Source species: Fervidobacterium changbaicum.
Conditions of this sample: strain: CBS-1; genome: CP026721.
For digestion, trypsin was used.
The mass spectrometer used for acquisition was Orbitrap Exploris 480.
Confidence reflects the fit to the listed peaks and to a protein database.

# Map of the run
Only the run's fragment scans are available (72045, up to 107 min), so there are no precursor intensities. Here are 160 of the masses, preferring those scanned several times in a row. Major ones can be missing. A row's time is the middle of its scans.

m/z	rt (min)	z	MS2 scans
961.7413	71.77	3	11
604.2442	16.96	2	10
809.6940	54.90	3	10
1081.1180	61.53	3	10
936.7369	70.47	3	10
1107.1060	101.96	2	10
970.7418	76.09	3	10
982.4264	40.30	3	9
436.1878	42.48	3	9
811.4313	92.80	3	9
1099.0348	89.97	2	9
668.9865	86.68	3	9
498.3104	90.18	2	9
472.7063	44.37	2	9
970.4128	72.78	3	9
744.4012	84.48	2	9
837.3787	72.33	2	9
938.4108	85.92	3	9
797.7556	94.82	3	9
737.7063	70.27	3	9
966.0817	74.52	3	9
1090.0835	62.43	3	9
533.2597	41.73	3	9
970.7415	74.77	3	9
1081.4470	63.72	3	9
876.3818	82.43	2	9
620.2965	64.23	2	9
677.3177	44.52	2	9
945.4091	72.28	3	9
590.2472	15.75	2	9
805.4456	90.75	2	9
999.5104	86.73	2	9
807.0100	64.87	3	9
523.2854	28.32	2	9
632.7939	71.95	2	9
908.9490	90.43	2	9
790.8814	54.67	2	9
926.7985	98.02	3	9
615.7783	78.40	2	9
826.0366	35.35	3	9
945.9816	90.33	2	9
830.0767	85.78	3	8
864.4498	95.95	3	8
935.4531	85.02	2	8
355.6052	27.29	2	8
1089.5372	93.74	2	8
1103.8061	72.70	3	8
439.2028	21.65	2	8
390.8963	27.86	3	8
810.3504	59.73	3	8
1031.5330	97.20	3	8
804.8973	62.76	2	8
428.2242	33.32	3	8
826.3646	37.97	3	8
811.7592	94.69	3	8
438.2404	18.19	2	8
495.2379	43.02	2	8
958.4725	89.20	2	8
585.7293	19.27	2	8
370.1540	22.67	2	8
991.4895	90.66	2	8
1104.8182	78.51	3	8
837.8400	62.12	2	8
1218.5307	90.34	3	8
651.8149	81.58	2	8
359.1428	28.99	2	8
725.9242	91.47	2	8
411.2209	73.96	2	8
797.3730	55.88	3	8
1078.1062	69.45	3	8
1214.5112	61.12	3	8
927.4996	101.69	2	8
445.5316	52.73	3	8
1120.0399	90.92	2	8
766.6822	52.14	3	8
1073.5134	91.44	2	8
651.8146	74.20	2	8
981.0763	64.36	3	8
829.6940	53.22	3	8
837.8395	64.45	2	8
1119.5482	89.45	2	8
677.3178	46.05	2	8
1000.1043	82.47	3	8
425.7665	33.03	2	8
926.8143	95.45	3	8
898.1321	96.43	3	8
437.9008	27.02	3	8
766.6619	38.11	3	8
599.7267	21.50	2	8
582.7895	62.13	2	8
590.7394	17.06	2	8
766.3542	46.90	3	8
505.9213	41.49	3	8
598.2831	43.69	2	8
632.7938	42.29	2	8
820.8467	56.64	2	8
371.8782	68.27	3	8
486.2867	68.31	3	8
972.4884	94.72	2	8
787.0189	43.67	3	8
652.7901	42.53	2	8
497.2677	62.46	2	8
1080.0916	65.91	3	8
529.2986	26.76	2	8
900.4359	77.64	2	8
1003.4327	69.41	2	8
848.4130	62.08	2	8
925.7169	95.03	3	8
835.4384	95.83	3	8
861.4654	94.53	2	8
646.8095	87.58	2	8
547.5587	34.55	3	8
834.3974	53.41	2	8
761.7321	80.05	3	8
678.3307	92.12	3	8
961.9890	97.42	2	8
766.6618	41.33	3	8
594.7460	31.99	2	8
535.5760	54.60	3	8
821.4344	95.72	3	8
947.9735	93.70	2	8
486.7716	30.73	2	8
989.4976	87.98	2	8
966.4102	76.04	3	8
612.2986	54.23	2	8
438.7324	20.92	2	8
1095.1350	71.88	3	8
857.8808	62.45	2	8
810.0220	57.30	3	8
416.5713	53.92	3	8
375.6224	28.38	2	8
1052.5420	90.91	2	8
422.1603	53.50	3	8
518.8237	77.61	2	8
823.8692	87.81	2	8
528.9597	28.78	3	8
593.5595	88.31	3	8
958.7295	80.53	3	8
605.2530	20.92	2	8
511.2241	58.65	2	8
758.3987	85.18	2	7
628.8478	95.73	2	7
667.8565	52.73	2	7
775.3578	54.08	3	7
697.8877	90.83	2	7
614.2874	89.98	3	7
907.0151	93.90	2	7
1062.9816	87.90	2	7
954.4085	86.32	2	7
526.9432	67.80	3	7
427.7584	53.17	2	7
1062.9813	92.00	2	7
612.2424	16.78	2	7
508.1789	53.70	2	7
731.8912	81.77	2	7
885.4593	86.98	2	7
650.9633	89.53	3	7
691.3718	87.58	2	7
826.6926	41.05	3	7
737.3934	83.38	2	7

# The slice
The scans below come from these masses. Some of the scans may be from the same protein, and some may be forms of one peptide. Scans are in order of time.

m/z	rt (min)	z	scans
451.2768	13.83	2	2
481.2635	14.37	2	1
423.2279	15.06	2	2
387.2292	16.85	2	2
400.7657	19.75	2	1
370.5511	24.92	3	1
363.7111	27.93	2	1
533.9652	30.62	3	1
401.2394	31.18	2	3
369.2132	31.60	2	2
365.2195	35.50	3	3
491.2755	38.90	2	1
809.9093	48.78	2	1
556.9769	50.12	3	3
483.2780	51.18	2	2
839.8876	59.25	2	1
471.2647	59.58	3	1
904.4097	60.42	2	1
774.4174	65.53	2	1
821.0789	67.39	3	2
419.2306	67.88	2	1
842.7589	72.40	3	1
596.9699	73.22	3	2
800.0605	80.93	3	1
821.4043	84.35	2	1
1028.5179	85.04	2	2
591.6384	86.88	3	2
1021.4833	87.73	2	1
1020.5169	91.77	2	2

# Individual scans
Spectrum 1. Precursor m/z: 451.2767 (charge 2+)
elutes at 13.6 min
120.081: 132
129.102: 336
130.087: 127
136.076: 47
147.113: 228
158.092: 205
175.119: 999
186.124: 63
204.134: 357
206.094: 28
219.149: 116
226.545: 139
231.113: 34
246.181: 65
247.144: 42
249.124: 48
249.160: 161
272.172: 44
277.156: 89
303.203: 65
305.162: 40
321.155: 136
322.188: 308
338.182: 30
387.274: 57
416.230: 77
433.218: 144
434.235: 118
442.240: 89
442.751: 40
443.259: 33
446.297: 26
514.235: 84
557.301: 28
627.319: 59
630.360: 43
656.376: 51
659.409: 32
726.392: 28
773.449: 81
Labelled peaks: 147.11 y1 +K; 246.18 y2 +V; 446.30 y4 +TV; 659.41 y6 +NV; 773.45 y7 +N; 557.30 b5; 656.38 b6 +V; 129.10 y1-H2O; 130.09 y1-NH3
Top hit: KNNVTVVK
Estimated probability: 0.90
From: Dihydrolipoyl dehydrogenase (lpdA, A0ABX5QR84)

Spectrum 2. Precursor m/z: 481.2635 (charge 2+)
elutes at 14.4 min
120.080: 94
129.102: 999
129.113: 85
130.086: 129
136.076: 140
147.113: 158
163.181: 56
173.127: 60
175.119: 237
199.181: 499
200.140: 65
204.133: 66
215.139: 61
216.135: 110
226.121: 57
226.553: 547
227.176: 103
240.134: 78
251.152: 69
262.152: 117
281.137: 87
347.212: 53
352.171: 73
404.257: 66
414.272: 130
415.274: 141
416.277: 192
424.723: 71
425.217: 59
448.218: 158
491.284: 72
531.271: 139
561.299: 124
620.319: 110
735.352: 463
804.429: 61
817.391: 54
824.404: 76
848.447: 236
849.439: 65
Labelled peaks: 147.11 y1 +K; 404.26 y3 +KE; 491.28 y4 +S; 620.32 y5 +E; 735.35 y6 +D; 848.45 y7 +L; 424.72 y7^2; 227.18 b2 +LL; 129.10 y1-H2O; 130.09 y1-NH3; 199.18 a2
Top hit: LLDESKEK
Estimated probability: 0.99
From: Dihydrolipoyl dehydrogenase (lpdA, A0ABX5QR84)

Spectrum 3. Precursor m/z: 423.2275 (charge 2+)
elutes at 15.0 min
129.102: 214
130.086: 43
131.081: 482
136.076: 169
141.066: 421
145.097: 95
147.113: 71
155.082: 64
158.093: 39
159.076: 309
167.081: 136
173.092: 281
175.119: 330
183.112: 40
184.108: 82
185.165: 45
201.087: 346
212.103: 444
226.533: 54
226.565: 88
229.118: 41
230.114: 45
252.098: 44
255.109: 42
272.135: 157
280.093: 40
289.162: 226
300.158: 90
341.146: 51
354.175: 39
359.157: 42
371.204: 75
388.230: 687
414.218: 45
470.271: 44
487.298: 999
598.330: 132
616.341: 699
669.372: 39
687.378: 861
Labelled peaks: 175.12 y1 +R; 289.16 y2 +N; 388.23 y3 +V; 487.30 y4 +V; 616.34 y5 +E; 687.38 y6 +A; 159.08 b2 +GT; 230.11 b3 +A; 359.16 b4 +E; 158.09 y1-NH3; 272.14 y2-NH3; 371.20 y3-NH3; 470.27 y4-NH3; 598.33 y5-H2O; 300.16 y5-NH3^2; 669.37 y6-H2O; 141.07 b2-H2O; 212.10 b3-H2O; 341.15 b4-H2O; 131.08 a2; 414.22 precursor-H2O^2; 145.10 int TA-CO; 155.08 int TA-H2O; 173.09 int TA; 201.09 int AE; 229.12 int EV
Top hit: GTAEVVNR
Estimated probability: 0.99
From: Dihydrolipoyl dehydrogenase (lpdA, A0ABX5QR84)

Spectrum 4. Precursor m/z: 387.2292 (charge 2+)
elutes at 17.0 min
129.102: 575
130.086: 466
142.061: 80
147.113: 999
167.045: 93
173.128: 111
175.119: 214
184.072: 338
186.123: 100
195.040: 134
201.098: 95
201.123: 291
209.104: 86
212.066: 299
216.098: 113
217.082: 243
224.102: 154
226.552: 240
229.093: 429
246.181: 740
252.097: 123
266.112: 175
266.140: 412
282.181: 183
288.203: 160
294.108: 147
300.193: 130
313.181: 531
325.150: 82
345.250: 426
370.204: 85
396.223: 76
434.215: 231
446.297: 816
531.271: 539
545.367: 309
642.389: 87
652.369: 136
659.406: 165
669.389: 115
Relative to scan 1, the neutral mass is about 128.10 Da lighter. Recurring here: scan 1's y1, y2, y4 and y6.
Labelled peaks: 147.11 y1 +K; 246.18 y2 +V; 345.25 y3 +V; 446.30 y4 +T; 545.37 y5 +V; 659.41 y6 +N; 229.09 b2 +NN; 129.10 y1-H2O; 130.09 y1-NH3; 212.07 b2-NH3; 201.10 a2; 173.13 int VT-CO; 201.12 int VT; 282.18 int VTV-H2O; 300.19 int VTV
Top hit: NNVTVVK
Estimated probability: 0.99
From: Dihydrolipoyl dehydrogenase (lpdA, A0ABX5QR84)

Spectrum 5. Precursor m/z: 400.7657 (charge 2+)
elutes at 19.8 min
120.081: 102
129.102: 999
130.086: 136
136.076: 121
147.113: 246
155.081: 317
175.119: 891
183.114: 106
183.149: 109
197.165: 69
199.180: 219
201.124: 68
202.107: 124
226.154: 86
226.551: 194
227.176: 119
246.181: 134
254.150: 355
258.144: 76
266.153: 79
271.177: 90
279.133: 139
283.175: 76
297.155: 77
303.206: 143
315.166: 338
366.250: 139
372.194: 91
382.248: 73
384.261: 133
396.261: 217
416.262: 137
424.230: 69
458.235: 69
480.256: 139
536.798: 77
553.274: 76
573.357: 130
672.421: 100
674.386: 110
Labelled peaks: 147.11 y1 +K; 573.36 y5; 672.42 y6 +V; 129.10 y1-H2O; 130.09 y1-NH3; 258.14 y2-H2O
Top hit: KVALIEK
Estimated probability: 0.90
From: Dihydrolipoyl dehydrogenase (lpdA, A0ABX5QR84)

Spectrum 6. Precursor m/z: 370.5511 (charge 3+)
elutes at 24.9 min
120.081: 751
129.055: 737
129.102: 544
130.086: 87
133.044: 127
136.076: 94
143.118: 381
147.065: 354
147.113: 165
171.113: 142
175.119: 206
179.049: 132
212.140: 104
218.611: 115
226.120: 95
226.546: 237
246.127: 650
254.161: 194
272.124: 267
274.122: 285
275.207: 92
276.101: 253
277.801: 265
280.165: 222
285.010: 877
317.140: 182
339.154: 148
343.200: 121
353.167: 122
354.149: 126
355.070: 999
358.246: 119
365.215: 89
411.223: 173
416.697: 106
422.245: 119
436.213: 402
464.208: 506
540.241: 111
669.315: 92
Labelled peaks: 147.11 y1 +K; 275.21 y2 +K; 422.25 y3 +M[Oxidation]; 129.10 y1-H2O; 130.09 y1-NH3; 358.25 y3-CH4SO; 411.22 b4-NH3; 120.08 immonium F
Top hit: KGIEFLM[Oxidation]KK
Estimated probability: 0.90
From: Dihydrolipoyl dehydrogenase (lpdA, A0ABX5QR84)

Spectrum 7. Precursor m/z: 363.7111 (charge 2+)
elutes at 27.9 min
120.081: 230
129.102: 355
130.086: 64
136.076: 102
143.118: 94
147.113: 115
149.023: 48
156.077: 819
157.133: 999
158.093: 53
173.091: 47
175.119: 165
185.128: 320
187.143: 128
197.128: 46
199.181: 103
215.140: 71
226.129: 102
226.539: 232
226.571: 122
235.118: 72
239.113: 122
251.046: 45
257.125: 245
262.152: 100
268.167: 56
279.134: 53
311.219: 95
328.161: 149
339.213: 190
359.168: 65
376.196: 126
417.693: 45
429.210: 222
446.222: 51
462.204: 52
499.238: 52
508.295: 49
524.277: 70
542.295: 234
Labelled peaks: 156.08 y1 +H; 257.13 y2 +T; 328.16 y3 +A; 429.21 y4 +T; 542.30 y5 +L; 185.13 b2 +AL; 239.11 y2-H2O; 524.28 y5-H2O; 157.13 a2; 173.09 int TA; 187.14 int LT-CO; 197.13 int LT-H2O; 215.14 int LT
Top hit: ALLTATH
Estimated probability: 0.99
From: Dihydrolipoyl dehydrogenase (lpdA, A0ABX5QR84)

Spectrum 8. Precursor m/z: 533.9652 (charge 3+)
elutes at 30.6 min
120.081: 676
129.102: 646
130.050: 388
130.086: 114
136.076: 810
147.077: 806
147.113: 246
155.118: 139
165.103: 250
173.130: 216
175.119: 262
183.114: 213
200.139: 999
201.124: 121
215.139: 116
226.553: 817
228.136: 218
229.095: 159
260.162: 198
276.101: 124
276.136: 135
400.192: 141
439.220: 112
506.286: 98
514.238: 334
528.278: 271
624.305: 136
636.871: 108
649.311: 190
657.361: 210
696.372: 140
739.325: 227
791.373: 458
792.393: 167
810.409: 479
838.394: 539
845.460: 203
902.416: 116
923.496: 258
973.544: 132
Labelled peaks: 175.12 y1 +R; 845.46 y8; 973.54 y9 +K; 636.87 y12^2 +TVV; 229.10 b2 +NN; 528.28 b5 +VTV
Top hit: NNVTVVKGTAEVVNR
Estimated probability: 0.80
Lower-ranked matches: none of these, probability 0.20
From: Dihydrolipoyl dehydrogenase (lpdA, A0ABX5QR84), if the peptide is right

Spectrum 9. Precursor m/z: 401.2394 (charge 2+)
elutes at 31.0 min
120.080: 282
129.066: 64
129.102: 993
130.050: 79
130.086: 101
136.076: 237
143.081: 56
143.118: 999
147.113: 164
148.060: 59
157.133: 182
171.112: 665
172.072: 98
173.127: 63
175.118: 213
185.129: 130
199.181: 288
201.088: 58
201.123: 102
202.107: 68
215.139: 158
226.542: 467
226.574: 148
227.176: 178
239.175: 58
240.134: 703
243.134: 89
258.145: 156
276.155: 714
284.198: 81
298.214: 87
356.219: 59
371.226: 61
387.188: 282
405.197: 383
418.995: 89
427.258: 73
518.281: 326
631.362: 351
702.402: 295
Labelled peaks: 148.06 y1 +E; 276.16 y2 +K; 405.20 y3 +E; 518.28 y4 +I; 631.36 y5 +L; 702.40 y6 +A; 171.11 b2 +VA; 284.20 b3 +L; 130.05 y1-H2O; 258.15 y2-H2O; 387.19 y3-H2O; 143.12 a2; 157.13 int AL-CO; 185.13 int AL; 199.18 int LI-CO; 215.14 int IE-CO; 227.18 int LI; 243.13 int IE; 298.21 int ALI; 356.22 int LIE; 371.23 int IEK; 427.26 int ALIE
Top hit: VALIEKE
Estimated probability: 0.99
From: Dihydrolipoyl dehydrogenase (lpdA, A0ABX5QR84)

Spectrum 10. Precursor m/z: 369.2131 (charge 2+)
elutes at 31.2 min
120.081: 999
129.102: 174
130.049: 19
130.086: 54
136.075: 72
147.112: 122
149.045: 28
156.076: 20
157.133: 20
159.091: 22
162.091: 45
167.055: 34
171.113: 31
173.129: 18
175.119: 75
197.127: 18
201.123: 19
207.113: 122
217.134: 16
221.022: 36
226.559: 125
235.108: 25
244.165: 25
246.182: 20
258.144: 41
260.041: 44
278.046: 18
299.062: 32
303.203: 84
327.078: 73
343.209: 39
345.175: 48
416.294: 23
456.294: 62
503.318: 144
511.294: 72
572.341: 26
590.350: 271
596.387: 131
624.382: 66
Labelled peaks: 147.11 y1 +K; 246.18 y2 +V; 303.20 y3 +G; 416.29 y4 +L; 503.32 y5 +S; 590.35 y6 +S; 235.11 b2 +FS; 129.10 y1-H2O; 130.09 y1-NH3; 572.34 y6-H2O; 207.11 a2; 171.11 int LG; 173.13 int SL-CO; 201.12 int SL; 258.14 int SLG; 345.18 int SSLG; 120.08 immonium F
Top hit: FSSLGVK
Estimated probability: 0.99
From: Dihydrolipoyl dehydrogenase (lpdA, A0ABX5QR84)

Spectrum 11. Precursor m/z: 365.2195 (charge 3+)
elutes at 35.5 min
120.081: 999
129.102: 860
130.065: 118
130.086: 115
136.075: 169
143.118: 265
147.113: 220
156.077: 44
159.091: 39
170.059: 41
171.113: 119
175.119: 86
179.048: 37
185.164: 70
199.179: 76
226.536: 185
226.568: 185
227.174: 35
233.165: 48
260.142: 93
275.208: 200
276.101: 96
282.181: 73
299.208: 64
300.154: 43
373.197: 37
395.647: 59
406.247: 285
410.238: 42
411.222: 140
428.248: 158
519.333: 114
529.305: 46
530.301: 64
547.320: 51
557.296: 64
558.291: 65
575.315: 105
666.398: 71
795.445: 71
Relative to scan 6, the neutral mass is about 15.99 Da lighter. Recurring here: scan 6's y1 and y2. Shifted by that mass: scan 6's y3 to 406.25.
Labelled peaks: 147.11 y1 +K; 275.21 y2 +K; 406.25 y3 +M; 519.33 y4 +L; 666.40 y5 +F; 795.45 y6 +E; 299.21 b3 +KGI; 428.25 b4 +E; 575.32 b5 +F; 129.10 y1-H2O; 130.09 y1-NH3; 282.18 b3-NH3; 410.24 b4-H2O; 411.22 b4-NH3; 558.29 b5-NH3; 547.32 a5; 143.12 int GI-CO; 171.11 int GI; 260.14 int MK; 300.15 int GIE; 120.08 immonium F
Top hit: KGIEFLMKK
Estimated probability: 0.99
From: Dihydrolipoyl dehydrogenase (lpdA, A0ABX5QR84)

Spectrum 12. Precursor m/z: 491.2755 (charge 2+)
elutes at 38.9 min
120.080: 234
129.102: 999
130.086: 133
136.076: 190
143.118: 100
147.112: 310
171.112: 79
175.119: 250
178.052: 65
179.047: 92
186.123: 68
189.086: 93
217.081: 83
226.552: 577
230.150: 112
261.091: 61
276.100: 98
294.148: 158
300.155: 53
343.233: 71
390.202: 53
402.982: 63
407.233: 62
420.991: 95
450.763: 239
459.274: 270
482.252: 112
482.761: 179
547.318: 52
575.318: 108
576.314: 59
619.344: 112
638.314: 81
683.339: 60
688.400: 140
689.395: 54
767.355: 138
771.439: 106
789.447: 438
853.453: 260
Compared with scan 11, the neutral mass is about 112.10 Da lighter. Recurring here: scan 11's b5 and y1. Shifted by that mass: that scan's y3 to 294.15 (y2 here), y4 to 407.23 (y3 here), y6 to 683.34 (y5 here).
Labelled peaks: 147.11 y1 +K; 294.15 y2 +M[Oxidation]; 407.23 y3 +L; 683.34 y5 +EF; 853.45 y7 +GI; 186.12 b2 +KG; 575.32 b5 +IEF; 688.40 b6 +L; 129.10 y1-H2O; 130.09 y1-NH3; 230.15 y2-CH4SO; 343.23 y3-CH4SO; 390.20 y3-NH3; 619.34 y5-CH4SO; 789.45 y7-CH4SO; 771.44 b7-CH4SO; 547.32 a5; 459.27 precursor-CH4SO^2; 482.76 precursor-NH3^2; 300.16 int GIE; 120.08 immonium F
Top hit: KGIEFLM[Oxidation]K
Estimated probability: 0.99
From: Dihydrolipoyl dehydrogenase (lpdA, A0ABX5QR84)

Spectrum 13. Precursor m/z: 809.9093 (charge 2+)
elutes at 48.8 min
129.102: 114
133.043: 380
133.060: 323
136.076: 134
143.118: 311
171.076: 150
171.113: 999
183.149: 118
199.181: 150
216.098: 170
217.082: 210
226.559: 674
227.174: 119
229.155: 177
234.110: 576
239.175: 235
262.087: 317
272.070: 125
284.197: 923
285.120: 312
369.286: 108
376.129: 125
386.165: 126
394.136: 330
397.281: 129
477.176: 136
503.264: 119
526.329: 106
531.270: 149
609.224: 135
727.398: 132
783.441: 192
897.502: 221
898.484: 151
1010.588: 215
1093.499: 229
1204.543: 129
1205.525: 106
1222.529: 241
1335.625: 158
Against scan 9, the neutral mass is about 817.34 Da heavier. Recurring here: that scan's b2 and b3. Moved by the same mass: scan 9's y2 to 1093.50 (y10 here), y3 to 1222.53 (y11 here), y4 to 1335.63 (y12 here).
Labelled peaks: 133.06 y1 +N; 234.11 y2 +T; 394.14 y3 +C[Carbamidomethyl]; 609.22 y6 +GGT; 1093.50 y10; 1222.53 y11 +E; 1335.63 y12 +I; 171.11 b2 +VA; 284.20 b3 +L; 397.28 b4 +I; 526.33 b5 +E; 897.50 b8 +KEN; 1010.59 b9 +L; 216.10 y2-H2O; 217.08 y2-NH3; 376.13 y3-H2O; 477.18 y4-H2O; 1204.54 y11-H2O; 1205.53 y11-NH3; 143.12 a2; 369.29 a4; 199.18 int LI-CO; 227.17 int LI; 262.09 int TC[Carbamidomethyl]; 133.04 immonium C(cam)
Top hit: VALIEKENLGGTC[Carbamidomethyl]TN
Estimated probability: 0.99
From: Dihydrolipoyl dehydrogenase (lpdA, A0ABX5QR84)

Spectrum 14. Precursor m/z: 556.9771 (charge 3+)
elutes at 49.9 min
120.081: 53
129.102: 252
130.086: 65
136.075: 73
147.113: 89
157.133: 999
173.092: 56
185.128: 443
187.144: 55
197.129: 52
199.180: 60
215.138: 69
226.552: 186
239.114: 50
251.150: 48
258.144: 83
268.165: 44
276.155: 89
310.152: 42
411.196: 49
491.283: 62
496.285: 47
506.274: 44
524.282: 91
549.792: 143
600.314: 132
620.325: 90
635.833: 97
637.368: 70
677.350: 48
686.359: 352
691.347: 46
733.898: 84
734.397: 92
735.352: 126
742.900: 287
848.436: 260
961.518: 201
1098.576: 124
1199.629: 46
Relative to scan 2, this peptide measures about 707.40 Da heavier. Recurring here: scan 2's y1, y4, y5, y6 and y7.
Labelled peaks: 147.11 y1 +K; 276.16 y2 +E; 491.28 y4 +SK; 620.33 y5 +E; 735.35 y6 +D; 848.44 y7 +L; 961.52 y8 +L; 1098.58 y9 +H; 549.79 y9^2; 1199.63 y10 +T; 600.31 y10^2; 635.83 y11^2 +A; 686.36 y12^2 +T; 742.90 y13^2 +L; 185.13 b2 +AL; 129.10 y1-H2O; 130.09 y1-NH3; 258.14 y2-H2O; 677.35 y12-H2O^2; 733.90 y13-H2O^2; 157.13 a2; 173.09 int TA; 187.14 int LT-CO; 197.13 int LT-H2O; 215.14 int LT; 239.11 int TH; 251.15 int HL; 310.15 int ATH; 411.20 int TATH; 734.40 y13-H2O^2 13C
Top hit: ALLTATHLLDESKEK
Estimated probability: 0.99
From: Dihydrolipoyl dehydrogenase (lpdA, A0ABX5QR84)

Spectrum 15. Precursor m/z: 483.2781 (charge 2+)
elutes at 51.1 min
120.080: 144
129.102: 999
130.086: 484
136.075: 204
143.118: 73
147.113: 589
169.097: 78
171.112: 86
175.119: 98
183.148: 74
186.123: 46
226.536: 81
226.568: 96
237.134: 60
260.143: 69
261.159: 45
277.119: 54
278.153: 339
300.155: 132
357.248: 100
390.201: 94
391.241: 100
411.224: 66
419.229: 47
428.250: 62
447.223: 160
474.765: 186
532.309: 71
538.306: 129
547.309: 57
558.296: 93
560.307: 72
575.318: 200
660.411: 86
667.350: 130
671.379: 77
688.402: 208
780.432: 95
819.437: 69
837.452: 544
Compared with scan 12, the neutral mass is about 15.99 Da lighter. Recurring here: that scan's b2, b5, b6 and y1. Shifted by that mass: scan 12's y2 to 278.15, y3 to 391.24, y5 to 667.35, y7 to 837.45.
Labelled peaks: 147.11 y1 +K; 278.15 y2 +M; 391.24 y3 +L; 538.31 y4 +F; 667.35 y5 +E; 780.43 y6 +I; 837.45 y7 +G; 419.23 y7^2; 186.12 b2 +KG; 428.25 b4 +IE; 575.32 b5 +F; 688.40 b6 +L; 819.44 b7 +M; 129.10 y1-H2O; 130.09 y1-NH3; 260.14 y2-H2O; 169.10 b2-NH3; 411.22 b4-NH3; 558.30 b5-NH3; 671.38 b6-NH3; 660.41 a6; 474.77 precursor-NH3^2; 143.12 int GI-CO; 171.11 int GI; 261.16 int FL; 277.12 int EF; 300.16 int GIE; 390.20 int IEF; 447.22 int GIEF; 120.08 immonium F
Top hit: KGIEFLMK
Estimated probability: 0.99
From: Dihydrolipoyl dehydrogenase (lpdA, A0ABX5QR84)

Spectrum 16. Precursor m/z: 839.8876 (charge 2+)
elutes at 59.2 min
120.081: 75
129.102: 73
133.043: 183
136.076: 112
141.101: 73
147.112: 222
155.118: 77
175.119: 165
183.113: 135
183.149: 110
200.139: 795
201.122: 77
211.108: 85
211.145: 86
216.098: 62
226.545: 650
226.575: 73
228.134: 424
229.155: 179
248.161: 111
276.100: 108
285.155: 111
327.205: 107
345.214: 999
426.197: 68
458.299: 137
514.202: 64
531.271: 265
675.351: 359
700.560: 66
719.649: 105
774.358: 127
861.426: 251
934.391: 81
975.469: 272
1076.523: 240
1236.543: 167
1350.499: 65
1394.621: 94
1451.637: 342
Labelled peaks: 147.11 y1 +K; 248.16 y2 +T; 345.21 y3 +P; 458.30 y4 +I; 675.35 y6 +GC[Carbamidomethyl]; 861.43 y7 +W; 975.47 y8 +N; 1076.52 y9 +T; 1236.54 y10 +C[Carbamidomethyl]; 1394.62 y12 +GT; 1451.64 y13 +G; 228.13 b2 +NL; 285.16 b3 +G; 129.10 y1-H2O; 327.21 y3-H2O; 774.36 y14-NH3^2; 211.11 b2-NH3; 426.20 b5-NH3; 200.14 a2; 183.15 int IP-CO; 211.15 int IP; 216.10 int TN; 133.04 immonium C(cam)
Top hit: NLGGTC[Carbamidomethyl]TNWGC[Carbamidomethyl]IPTK
Estimated probability: 0.99
From: Dihydrolipoyl dehydrogenase (lpdA, A0ABX5QR84)

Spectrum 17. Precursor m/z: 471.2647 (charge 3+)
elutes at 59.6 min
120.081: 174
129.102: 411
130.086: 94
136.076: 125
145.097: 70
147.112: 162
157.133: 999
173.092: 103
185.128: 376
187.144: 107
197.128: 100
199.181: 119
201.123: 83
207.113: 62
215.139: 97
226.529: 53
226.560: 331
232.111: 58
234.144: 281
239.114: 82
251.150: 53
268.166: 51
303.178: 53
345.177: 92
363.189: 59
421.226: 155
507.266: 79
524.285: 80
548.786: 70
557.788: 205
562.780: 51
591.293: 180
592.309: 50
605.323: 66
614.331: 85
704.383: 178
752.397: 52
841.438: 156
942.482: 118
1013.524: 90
Relative to scan 14, this peptide measures about 257.14 Da lighter. The peaks in common include that scan's b2 and y1. Moved by the same mass: scan 14's y4 to 234.14 (y2 here), y5 to 363.19 (y3 here), y7 to 591.29 (y5 here), y8 to 704.38 (y6 here), y9 to 841.44 (y7 here).
Labelled peaks: 147.11 y1 +K; 234.14 y2 +S; 363.19 y3 +E; 591.29 y5 +LD; 704.38 y6 +L; 841.44 y7 +H; 421.23 y7^2; 942.48 y8 +T; 1013.52 y9 +A; 507.27 y9^2; 557.79 y10^2 +T; 614.33 y11^2 +L; 185.13 b2 +AL; 129.10 y1-H2O; 130.09 y1-NH3; 345.18 y3-H2O; 173.09 y3-H2O^2; 548.79 y10-H2O^2; 605.32 y11-H2O^2; 157.13 a2; 187.14 int LT-CO; 197.13 int LT-H2O; 215.14 int LT; 239.11 int TH; 251.15 int HL
Top hit: ALLTATHLLDESK
Estimated probability: 0.99
From: Dihydrolipoyl dehydrogenase (lpdA, A0ABX5QR84)

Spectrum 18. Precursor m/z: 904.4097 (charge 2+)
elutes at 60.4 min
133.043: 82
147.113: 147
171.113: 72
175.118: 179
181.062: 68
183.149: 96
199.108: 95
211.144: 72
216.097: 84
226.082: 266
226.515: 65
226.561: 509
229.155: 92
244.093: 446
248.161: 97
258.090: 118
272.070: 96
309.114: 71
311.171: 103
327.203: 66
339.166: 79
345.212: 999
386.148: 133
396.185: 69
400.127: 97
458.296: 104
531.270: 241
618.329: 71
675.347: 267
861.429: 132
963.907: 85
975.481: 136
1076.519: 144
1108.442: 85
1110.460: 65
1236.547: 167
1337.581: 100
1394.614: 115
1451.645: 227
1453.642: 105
Relative to scan 16, the neutral mass is about 129.04 Da heavier. Shared peaks include that scan's y4, y6, y7, y8, y9, y10, y12 and y13.
Labelled peaks: 147.11 y1 +K; 248.16 y2 +T; 345.21 y3 +P; 458.30 y4 +I; 618.33 y5 +C[Carbamidomethyl]; 675.35 y6 +G; 861.43 y7 +W; 975.48 y8 +N; 1076.52 y9 +T; 1236.55 y10 +C[Carbamidomethyl]; 1337.58 y11 +T; 1394.61 y12 +G; 1451.65 y13 +G; 244.09 b2 +EN; 327.20 y3-H2O; 226.08 b2-H2O; 339.17 b3-H2O; 396.19 b4-H2O; 216.10 a2; 171.11 int LG; 183.15 int IP-CO; 199.11 int PT; 211.14 int IP; 133.04 immonium C(cam)
Top hit: ENLGGTC[Carbamidomethyl]TNWGC[Carbamidomethyl]IPTK
Estimated probability: 0.99
From: Dihydrolipoyl dehydrogenase (lpdA, A0ABX5QR84)

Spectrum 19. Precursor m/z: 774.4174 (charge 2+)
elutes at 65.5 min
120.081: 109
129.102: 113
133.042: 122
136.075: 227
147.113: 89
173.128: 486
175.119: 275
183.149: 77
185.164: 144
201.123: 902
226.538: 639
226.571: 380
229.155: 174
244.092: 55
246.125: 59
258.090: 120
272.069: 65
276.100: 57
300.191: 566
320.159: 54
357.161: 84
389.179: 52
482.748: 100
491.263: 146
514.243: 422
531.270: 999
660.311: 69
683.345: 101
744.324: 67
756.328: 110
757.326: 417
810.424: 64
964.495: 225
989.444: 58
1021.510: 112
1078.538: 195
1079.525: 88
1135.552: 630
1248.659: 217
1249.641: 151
Labelled peaks: 147.11 y1 +K; 491.26 y4 +C[Carbamidomethyl]AI; 810.42 y7 +GYV; 964.50 y9 +PG; 482.75 y9^2; 1021.51 y10 +G; 1078.54 y11 +G; 1135.55 y12 +G; 1248.66 y13 +I; 201.12 b2 +TV; 300.19 b3 +V; 129.10 y1-H2O; 173.13 a2; 320.16 int GYV; 133.04 immonium C(cam); 136.08 immonium Y
Top hit: TVVIGGGPGGYVC[Carbamidomethyl]AIK
Estimated probability: 0.99
From: Dihydrolipoyl dehydrogenase (lpdA, A0ABX5QR84)

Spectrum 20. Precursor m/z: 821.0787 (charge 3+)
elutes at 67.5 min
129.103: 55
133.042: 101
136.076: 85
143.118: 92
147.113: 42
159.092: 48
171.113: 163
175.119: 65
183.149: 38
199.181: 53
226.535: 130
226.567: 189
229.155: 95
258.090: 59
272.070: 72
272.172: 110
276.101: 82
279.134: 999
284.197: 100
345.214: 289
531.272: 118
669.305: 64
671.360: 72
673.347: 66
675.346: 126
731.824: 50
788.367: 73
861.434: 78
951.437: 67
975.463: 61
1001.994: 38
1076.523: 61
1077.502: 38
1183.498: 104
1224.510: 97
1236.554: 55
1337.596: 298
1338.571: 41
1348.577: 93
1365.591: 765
Compared with scan 18, this peptide measures about 653.41 Da heavier. Shared peaks include scan 18's y1, y3, y6, y7, y8, y9, y10 and y11.
Labelled peaks: 147.11 y1 +K; 345.21 y3 +PT; 675.35 y6 +GC[Carbamidomethyl]I; 861.43 y7 +W; 975.46 y8 +N; 1076.52 y9 +T; 1236.55 y10 +C[Carbamidomethyl]; 1337.60 y11 +T; 669.31 y11^2; 171.11 b2 +VA; 284.20 b3 +L; 129.10 y1-H2O; 143.12 a2; 133.04 immonium C(cam); 159.09 immonium W
Top hit: VALIEKENLGGTC[Carbamidomethyl]TNWGC[Carbamidomethyl]IPTK
Estimated probability: 0.90
From: Dihydrolipoyl dehydrogenase (lpdA, A0ABX5QR84)

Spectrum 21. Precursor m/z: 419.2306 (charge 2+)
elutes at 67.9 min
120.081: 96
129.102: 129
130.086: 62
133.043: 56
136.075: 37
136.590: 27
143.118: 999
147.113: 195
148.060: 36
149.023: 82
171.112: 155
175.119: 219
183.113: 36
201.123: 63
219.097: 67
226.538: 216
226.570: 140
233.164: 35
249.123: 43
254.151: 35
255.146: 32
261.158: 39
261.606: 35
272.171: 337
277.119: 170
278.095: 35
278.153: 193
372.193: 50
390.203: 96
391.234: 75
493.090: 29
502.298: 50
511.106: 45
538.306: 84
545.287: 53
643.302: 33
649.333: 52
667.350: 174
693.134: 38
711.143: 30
Relative to scan 15, the neutral mass is about 128.10 Da lighter. Recurring here: scan 15's y1, y2, y3, y4 and y5.
Labelled peaks: 147.11 y1 +K; 278.15 y2 +M; 391.23 y3 +L; 538.31 y4 +F; 667.35 y5 +E; 171.11 b2 +GI; 129.10 y1-H2O; 130.09 y1-NH3; 649.33 y5-H2O; 143.12 a2; 233.16 int FL-CO; 249.12 int EF-CO; 261.16 int FL; 277.12 int EF; 372.19 int IEF-H2O; 390.20 int IEF; 120.08 immonium F
Top hit: GIEFLMK
Estimated probability: 0.98
From: Dihydrolipoyl dehydrogenase (lpdA, A0ABX5QR84)

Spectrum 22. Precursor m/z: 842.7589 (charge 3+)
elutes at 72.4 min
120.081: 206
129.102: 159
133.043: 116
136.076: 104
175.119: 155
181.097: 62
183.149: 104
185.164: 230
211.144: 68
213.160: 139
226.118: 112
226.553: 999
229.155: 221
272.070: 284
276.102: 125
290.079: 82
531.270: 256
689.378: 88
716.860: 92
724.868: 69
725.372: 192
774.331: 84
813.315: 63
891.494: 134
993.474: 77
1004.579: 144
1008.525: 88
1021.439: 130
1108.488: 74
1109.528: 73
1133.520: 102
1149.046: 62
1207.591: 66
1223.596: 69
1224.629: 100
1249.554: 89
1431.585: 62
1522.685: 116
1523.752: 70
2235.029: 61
Labelled peaks: 689.38 y6; 1133.52 y10; 1522.69 y13 +PYE; 213.16 b2 +IV; 891.49 b8; 1004.58 b9 +L; 129.10 y1-H2O; 1149.05 y20-NH3^2; 185.16 a2; 136.08 immonium Y
Top hit: IVELADHILPYEDDDVADEVKK
Estimated probability: 0.60
Lower-ranked matches: none of these, probability 0.40
From: Dihydrolipoyl dehydrogenase (lpdA, A0ABX5QR84), if the peptide is right

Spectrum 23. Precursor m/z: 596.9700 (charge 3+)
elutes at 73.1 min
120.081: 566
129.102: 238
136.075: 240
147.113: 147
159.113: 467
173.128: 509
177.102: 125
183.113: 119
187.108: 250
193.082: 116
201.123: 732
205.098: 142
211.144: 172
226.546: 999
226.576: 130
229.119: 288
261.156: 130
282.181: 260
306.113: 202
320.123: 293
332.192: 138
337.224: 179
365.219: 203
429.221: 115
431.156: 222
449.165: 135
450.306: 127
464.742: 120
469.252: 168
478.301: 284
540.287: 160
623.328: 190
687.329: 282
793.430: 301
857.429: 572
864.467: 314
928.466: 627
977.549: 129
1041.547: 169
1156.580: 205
Labelled peaks: 147.11 y1 +K; 261.16 y2 +N; 332.19 y3 +A; 469.25 y4 +H; 540.29 y5 +A; 687.33 y6 +M[Oxidation]; 857.43 y8 +GI; 429.22 y8^2; 928.47 y9 +A; 464.74 y9^2; 1041.55 y10 +L; 1156.58 y11 +D; 201.12 b2 +IS; 129.10 y1-H2O; 623.33 y6-CH4SO; 793.43 y8-CH4SO; 864.47 y9-CH4SO; 977.55 y10-CH4SO; 183.11 b2-H2O; 282.18 b3-H2O; 173.13 a2; 159.11 int SV-CO; 177.10 int GF-CO; 187.11 int SV; 205.10 int GF; 229.12 int VE; 320.12 int GFD; 449.17 int EGFD; 120.08 immonium F
Top hit: ISVEGFDLAGIM[Oxidation]AHANK
Estimated probability: 0.99
From: Dihydrolipoyl dehydrogenase (lpdA, A0ABX5QR84)

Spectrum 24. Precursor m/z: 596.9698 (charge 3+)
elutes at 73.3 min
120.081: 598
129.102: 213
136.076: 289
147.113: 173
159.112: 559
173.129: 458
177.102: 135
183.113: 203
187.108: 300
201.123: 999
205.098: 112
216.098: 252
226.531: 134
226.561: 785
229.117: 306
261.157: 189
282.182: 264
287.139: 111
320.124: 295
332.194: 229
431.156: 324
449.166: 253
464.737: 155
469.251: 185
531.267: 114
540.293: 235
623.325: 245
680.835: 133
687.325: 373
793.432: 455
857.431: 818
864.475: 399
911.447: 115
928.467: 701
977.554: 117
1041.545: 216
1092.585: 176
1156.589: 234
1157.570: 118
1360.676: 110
The same precursor as scan 23 and at about the same time. Shared peaks include that scan's y4, y5, y6, y8, y9, y9^2, y10 and y11.
Labelled peaks: 147.11 y1 +K; 261.16 y2 +N; 332.19 y3 +A; 469.25 y4 +H; 540.29 y5 +A; 687.33 y6 +M[Oxidation]; 857.43 y8 +GI; 928.47 y9 +A; 464.74 y9^2; 1041.55 y10 +L; 1156.59 y11 +D; 1360.68 y13 +GF; 680.84 y13^2; 201.12 b2 +IS; 129.10 y1-H2O; 623.33 y6-CH4SO; 793.43 y8-CH4SO; 864.48 y9-CH4SO; 911.45 y9-NH3; 977.55 y10-CH4SO; 1092.59 y11-CH4SO; 183.11 b2-H2O; 282.18 b3-H2O; 173.13 a2; 159.11 int SV-CO; 177.10 int GF-CO; 187.11 int SV; 205.10 int GF; 229.12 int VE; 320.12 int GFD; 449.17 int EGFD; 120.08 immonium F
Top hit: ISVEGFDLAGIM[Oxidation]AHANK
Estimated probability: 0.99
From: Dihydrolipoyl dehydrogenase (lpdA, A0ABX5QR84)

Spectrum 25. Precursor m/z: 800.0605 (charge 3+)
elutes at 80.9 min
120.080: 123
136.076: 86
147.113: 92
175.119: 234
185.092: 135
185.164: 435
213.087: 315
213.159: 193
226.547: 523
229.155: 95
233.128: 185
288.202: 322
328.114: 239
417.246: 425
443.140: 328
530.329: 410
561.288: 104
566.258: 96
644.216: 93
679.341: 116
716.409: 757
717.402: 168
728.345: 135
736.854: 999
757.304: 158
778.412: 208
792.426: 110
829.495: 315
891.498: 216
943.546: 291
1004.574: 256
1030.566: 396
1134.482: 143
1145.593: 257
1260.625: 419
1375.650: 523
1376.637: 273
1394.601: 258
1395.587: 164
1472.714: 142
Labelled peaks: 147.11 y1 +K; 561.29 y5; 1134.48 y10; 1394.60 y12 +PY; 213.16 b2 +IV; 778.41 b7; 891.50 b8 +I; 1004.57 b9 +L; 229.16 y2-NH3; 185.16 a2; 136.08 immonium Y
Top hit: IVELADHILPYEDDDVADEVK
Estimated probability: 0.90
From: Dihydrolipoyl dehydrogenase (lpdA, A0ABX5QR84)

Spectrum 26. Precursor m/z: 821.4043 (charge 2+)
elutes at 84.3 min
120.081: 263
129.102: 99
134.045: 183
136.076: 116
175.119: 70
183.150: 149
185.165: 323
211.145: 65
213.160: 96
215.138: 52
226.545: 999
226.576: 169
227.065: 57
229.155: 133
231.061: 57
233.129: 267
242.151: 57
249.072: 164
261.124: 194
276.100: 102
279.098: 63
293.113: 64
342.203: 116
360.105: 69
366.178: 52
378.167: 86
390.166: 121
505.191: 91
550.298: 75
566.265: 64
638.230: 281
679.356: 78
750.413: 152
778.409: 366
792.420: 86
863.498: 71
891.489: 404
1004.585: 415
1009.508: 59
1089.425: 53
Compared with scan 25, the neutral mass is about 756.37 Da lighter. Recurring here: scan 25's b2, b7, b8 and b9. Shifted by that mass: scan 25's y12 to 638.23 (y5 here).
Labelled peaks: 134.05 y1 +D; 249.07 y2 +D; 638.23 y5 +PYE; 213.16 b2 +IV; 342.20 b3 +E; 778.41 b7; 891.49 b8 +I; 1004.59 b9 +L; 231.06 y2-H2O; 360.11 y3-H2O; 185.17 a2; 750.41 a7; 863.50 a8; 183.15 int LP-CO; 211.15 int LP; 233.13 int PY-CO; 261.12 int PY; 293.11 int YE; 366.18 int DHI; 390.17 int PYE; 505.19 int PYED; 136.08 immonium Y
Top hit: IVELADHILPYEDD
Estimated probability: 0.99
From: Dihydrolipoyl dehydrogenase (lpdA, A0ABX5QR84)

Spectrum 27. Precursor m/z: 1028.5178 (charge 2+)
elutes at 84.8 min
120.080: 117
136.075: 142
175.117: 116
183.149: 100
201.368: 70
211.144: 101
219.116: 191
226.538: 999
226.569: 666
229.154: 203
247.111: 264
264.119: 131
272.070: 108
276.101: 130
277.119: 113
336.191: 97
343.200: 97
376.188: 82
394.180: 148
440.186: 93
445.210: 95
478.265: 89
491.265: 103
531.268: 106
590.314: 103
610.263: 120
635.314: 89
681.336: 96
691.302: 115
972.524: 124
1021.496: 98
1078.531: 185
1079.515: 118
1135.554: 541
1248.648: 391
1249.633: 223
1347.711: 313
Against scan 19, this peptide measures about 508.20 Da heavier. Shared peaks include scan 19's y4, y10, y11, y12 and y13.
Labelled peaks: 491.27 y4; 1021.50 y10; 1078.53 y11 +G; 1135.55 y12 +G; 1248.65 y13 +I; 1347.71 y14 +V; 247.11 b2 +M[Oxidation]V; 394.18 b3 +F; 610.26 b5 +DT; 531.27 y11-NH3^2; 445.21 b4-CH4SO; 691.30 b6-H2O; 219.12 a2; 120.08 immonium F; 136.08 immonium Y
Top hit: M[Oxidation]VFDTVVIGGGPGGYVC[Carbamidomethyl]AIK
Estimated probability: 0.90
From: Dihydrolipoyl dehydrogenase (lpdA, A0ABX5QR84)

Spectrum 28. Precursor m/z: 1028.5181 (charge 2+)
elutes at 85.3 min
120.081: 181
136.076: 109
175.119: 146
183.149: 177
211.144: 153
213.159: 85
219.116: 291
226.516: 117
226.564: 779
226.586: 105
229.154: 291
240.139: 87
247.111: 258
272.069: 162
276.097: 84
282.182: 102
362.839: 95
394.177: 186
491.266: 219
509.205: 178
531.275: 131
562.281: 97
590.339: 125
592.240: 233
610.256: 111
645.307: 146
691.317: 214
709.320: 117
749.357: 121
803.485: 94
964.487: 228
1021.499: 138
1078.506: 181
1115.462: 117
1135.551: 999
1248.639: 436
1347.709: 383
The same precursor as scan 27. Recurring here: scan 27's b2, b3, b5, y4, y10, y12, y13 and y14.
Labelled peaks: 491.27 y4; 590.34 y5 +V; 964.49 y9; 1021.50 y10 +G; 1135.55 y12 +GG; 1248.64 y13 +I; 1347.71 y14 +V; 247.11 b2 +M[Oxidation]V; 394.18 b3 +F; 509.21 b4 +D; 610.26 b5 +T; 709.32 b6 +V; 592.24 b5-H2O; 691.32 b6-H2O; 219.12 a2; 213.16 int VI; 120.08 immonium F; 136.08 immonium Y
Top hit: M[Oxidation]VFDTVVIGGGPGGYVC[Carbamidomethyl]AIK
Estimated probability: 0.99
From: Dihydrolipoyl dehydrogenase (lpdA, A0ABX5QR84)

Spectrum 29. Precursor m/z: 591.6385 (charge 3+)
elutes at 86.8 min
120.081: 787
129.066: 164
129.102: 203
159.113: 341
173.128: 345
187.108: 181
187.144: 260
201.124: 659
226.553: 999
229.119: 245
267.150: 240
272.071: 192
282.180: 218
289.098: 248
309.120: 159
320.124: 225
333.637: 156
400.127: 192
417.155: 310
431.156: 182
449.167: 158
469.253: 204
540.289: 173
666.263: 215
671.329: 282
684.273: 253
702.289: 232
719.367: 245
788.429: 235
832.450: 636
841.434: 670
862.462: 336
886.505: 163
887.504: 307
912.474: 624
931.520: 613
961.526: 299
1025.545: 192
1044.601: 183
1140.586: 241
Compared with scan 24, the neutral mass is about 15.99 Da lighter. Shared peaks include that scan's b2, y4 and y5. Moved by the same mass: that scan's y6 to 671.33, y8 to 841.43, y9 to 912.47, y11 to 1140.59.
Labelled peaks: 469.25 y4; 540.29 y5 +A; 671.33 y6 +M; 841.43 y8 +GI; 912.47 y9 +A; 1140.59 y11 +DL; 201.12 b2 +IS; 129.10 y1-H2O; 282.18 b3-H2O; 173.13 a2; 320.12 int GFD; 449.17 int EGFD; 120.08 immonium F
Top hit: ISVEGFDLAGIMAHANK
Estimated probability: 0.99
From: Dihydrolipoyl dehydrogenase (lpdA, A0ABX5QR84)

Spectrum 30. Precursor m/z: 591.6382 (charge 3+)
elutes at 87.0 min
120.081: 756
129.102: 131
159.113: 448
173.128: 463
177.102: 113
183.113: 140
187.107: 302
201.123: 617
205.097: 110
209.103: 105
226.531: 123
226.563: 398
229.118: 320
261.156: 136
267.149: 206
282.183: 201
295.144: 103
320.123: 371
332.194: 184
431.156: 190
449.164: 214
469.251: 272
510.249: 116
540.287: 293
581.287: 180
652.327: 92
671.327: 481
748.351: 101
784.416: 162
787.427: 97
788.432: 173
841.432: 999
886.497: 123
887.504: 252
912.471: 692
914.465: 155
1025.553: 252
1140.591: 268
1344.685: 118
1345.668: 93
The same precursor as scan 29 and at about the same time. Shared peaks include scan 29's b2, y4, y5, y6, y8, y9 and y11.
Labelled peaks: 261.16 y2 +NK; 332.19 y3 +A; 469.25 y4 +H; 540.29 y5 +A; 671.33 y6 +M; 784.42 y7 +I; 841.43 y8 +G; 912.47 y9 +A; 1025.55 y10 +L; 1140.59 y11 +D; 1344.69 y13 +GF; 201.12 b2 +IS; 748.35 b7; 129.10 y1-H2O; 183.11 b2-H2O; 282.18 b3-H2O; 914.47 b9-H2O; 173.13 a2; 159.11 int SV-CO; 177.10 int GF-CO; 187.11 int SV; 205.10 int GF; 209.10 int AH; 229.12 int VE; 320.12 int GFD; 449.16 int EGFD; 120.08 immonium F
Top hit: ISVEGFDLAGIMAHANK
Estimated probability: 0.99
From: Dihydrolipoyl dehydrogenase (lpdA, A0ABX5QR84)

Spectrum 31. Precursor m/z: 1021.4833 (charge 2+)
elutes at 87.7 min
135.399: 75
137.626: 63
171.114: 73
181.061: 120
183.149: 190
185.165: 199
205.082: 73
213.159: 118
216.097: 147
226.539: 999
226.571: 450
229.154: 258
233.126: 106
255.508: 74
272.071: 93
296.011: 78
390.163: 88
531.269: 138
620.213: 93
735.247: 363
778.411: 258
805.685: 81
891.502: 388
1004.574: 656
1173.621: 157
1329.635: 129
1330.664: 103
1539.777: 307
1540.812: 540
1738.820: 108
Compared with scan 25, the neutral mass is about 356.21 Da lighter. The peaks in common include that scan's b2, b7, b8 and b9. Shifted by that mass: that scan's y5 to 205.08 (y2 here).
Labelled peaks: 205.08 y2 +AD; 213.16 b2 +IV; 778.41 b7; 891.50 b8 +I; 1004.57 b9 +L; 1738.82 b15; 185.17 a2; 735.25 int PYEDDD
Top hit: IVELADHILPYEDDDVAD
Estimated probability: 0.90
From: Dihydrolipoyl dehydrogenase (lpdA, A0ABX5QR84)

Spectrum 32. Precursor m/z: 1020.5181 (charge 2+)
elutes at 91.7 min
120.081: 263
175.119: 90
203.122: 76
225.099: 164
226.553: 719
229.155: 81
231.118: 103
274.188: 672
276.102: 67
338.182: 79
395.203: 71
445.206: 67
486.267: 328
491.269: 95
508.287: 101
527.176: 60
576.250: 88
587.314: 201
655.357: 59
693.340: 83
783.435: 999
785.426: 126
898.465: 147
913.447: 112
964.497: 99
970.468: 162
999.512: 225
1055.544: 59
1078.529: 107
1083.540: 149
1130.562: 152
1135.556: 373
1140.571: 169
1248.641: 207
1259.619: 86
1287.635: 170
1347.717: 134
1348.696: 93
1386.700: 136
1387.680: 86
Compared with scan 27, this peptide measures about 16.00 Da lighter. Recurring here: scan 27's y4, y11, y12, y13 and y14. Shifted by that mass: scan 27's b2 to 231.12.
Labelled peaks: 491.27 y4; 964.50 y9; 1078.53 y11 +GG; 1135.56 y12 +G; 1248.64 y13 +I; 1347.72 y14 +V; 231.12 b2 +MV; 693.34 b6; 1287.64 b14; 576.25 b5-H2O; 203.12 a2; 120.08 immonium F
Top hit: MVFDTVVIGGGPGGYVC[Carbamidomethyl]AIK
Estimated probability: 0.90
From: Dihydrolipoyl dehydrogenase (lpdA, A0ABX5QR84)

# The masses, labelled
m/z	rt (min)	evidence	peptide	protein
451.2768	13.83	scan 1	KNNVTVVK	lpdA
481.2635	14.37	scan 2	LLDESKEK	lpdA
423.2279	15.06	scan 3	GTAEVVNR	lpdA
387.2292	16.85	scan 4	NNVTVVK	lpdA
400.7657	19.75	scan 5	KVALIEK	lpdA
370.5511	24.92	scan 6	KGIEFLM[Oxidation]KK	lpdA
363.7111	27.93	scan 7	ALLTATH	lpdA
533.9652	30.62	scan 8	NNVTVVKGTAEVVNR (uncertain)	lpdA, if the peptide is right
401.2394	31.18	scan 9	VALIEKE	lpdA
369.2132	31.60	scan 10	FSSLGVK	lpdA
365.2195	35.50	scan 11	KGIEFLMKK	lpdA
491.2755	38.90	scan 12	KGIEFLM[Oxidation]K	lpdA
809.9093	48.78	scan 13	VALIEKENLGGTC[Carbamidomethyl]TN	lpdA
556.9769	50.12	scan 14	ALLTATHLLDESKEK	lpdA
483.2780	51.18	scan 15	KGIEFLMK	lpdA
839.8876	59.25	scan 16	NLGGTC[Carbamidomethyl]TNWGC[Carbamidomethyl]IPTK	lpdA
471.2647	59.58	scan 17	ALLTATHLLDESK	lpdA
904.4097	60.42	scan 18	ENLGGTC[Carbamidomethyl]TNWGC[Carbamidomethyl]IPTK	lpdA
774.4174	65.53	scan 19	TVVIGGGPGGYVC[Carbamidomethyl]AIK	lpdA
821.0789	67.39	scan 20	VALIEKENLGGTC[Carbamidomethyl]TNWGC[Carbamidomethyl]IPTK	lpdA
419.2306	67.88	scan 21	GIEFLMK	lpdA
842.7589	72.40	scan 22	IVELADHILPYEDDDVADEVKK (uncertain)	lpdA, if the peptide is right
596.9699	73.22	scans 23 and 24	ISVEGFDLAGIM[Oxidation]AHANK	lpdA
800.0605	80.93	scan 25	IVELADHILPYEDDDVADEVK	lpdA
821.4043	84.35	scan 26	IVELADHILPYEDD	lpdA
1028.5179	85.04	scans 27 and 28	M[Oxidation]VFDTVVIGGGPGGYVC[Carbamidomethyl]AIK	lpdA
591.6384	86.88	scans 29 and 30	ISVEGFDLAGIMAHANK	lpdA
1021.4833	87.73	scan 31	IVELADHILPYEDDDVAD	lpdA
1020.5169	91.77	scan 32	MVFDTVVIGGGPGGYVC[Carbamidomethyl]AIK	lpdA

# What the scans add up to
- Scans 1, 2, 3, 4, 5, 6, 7, 9, 10, 11, 12, 13, 14, 15, 16, 17, 18, 19, 20, 21, 23, 24, 25, 26, 27, 28, 29, 30, 31 and 32: 23 peptides of Dihydrolipoyl dehydrogenase (lpdA, A0ABX5QR84). These scans cover residues 1-20, 27-64, 72-88, 95-118, 187-193 and 196-216 of its 455 residues. Scans 8 and 22 may belong here too.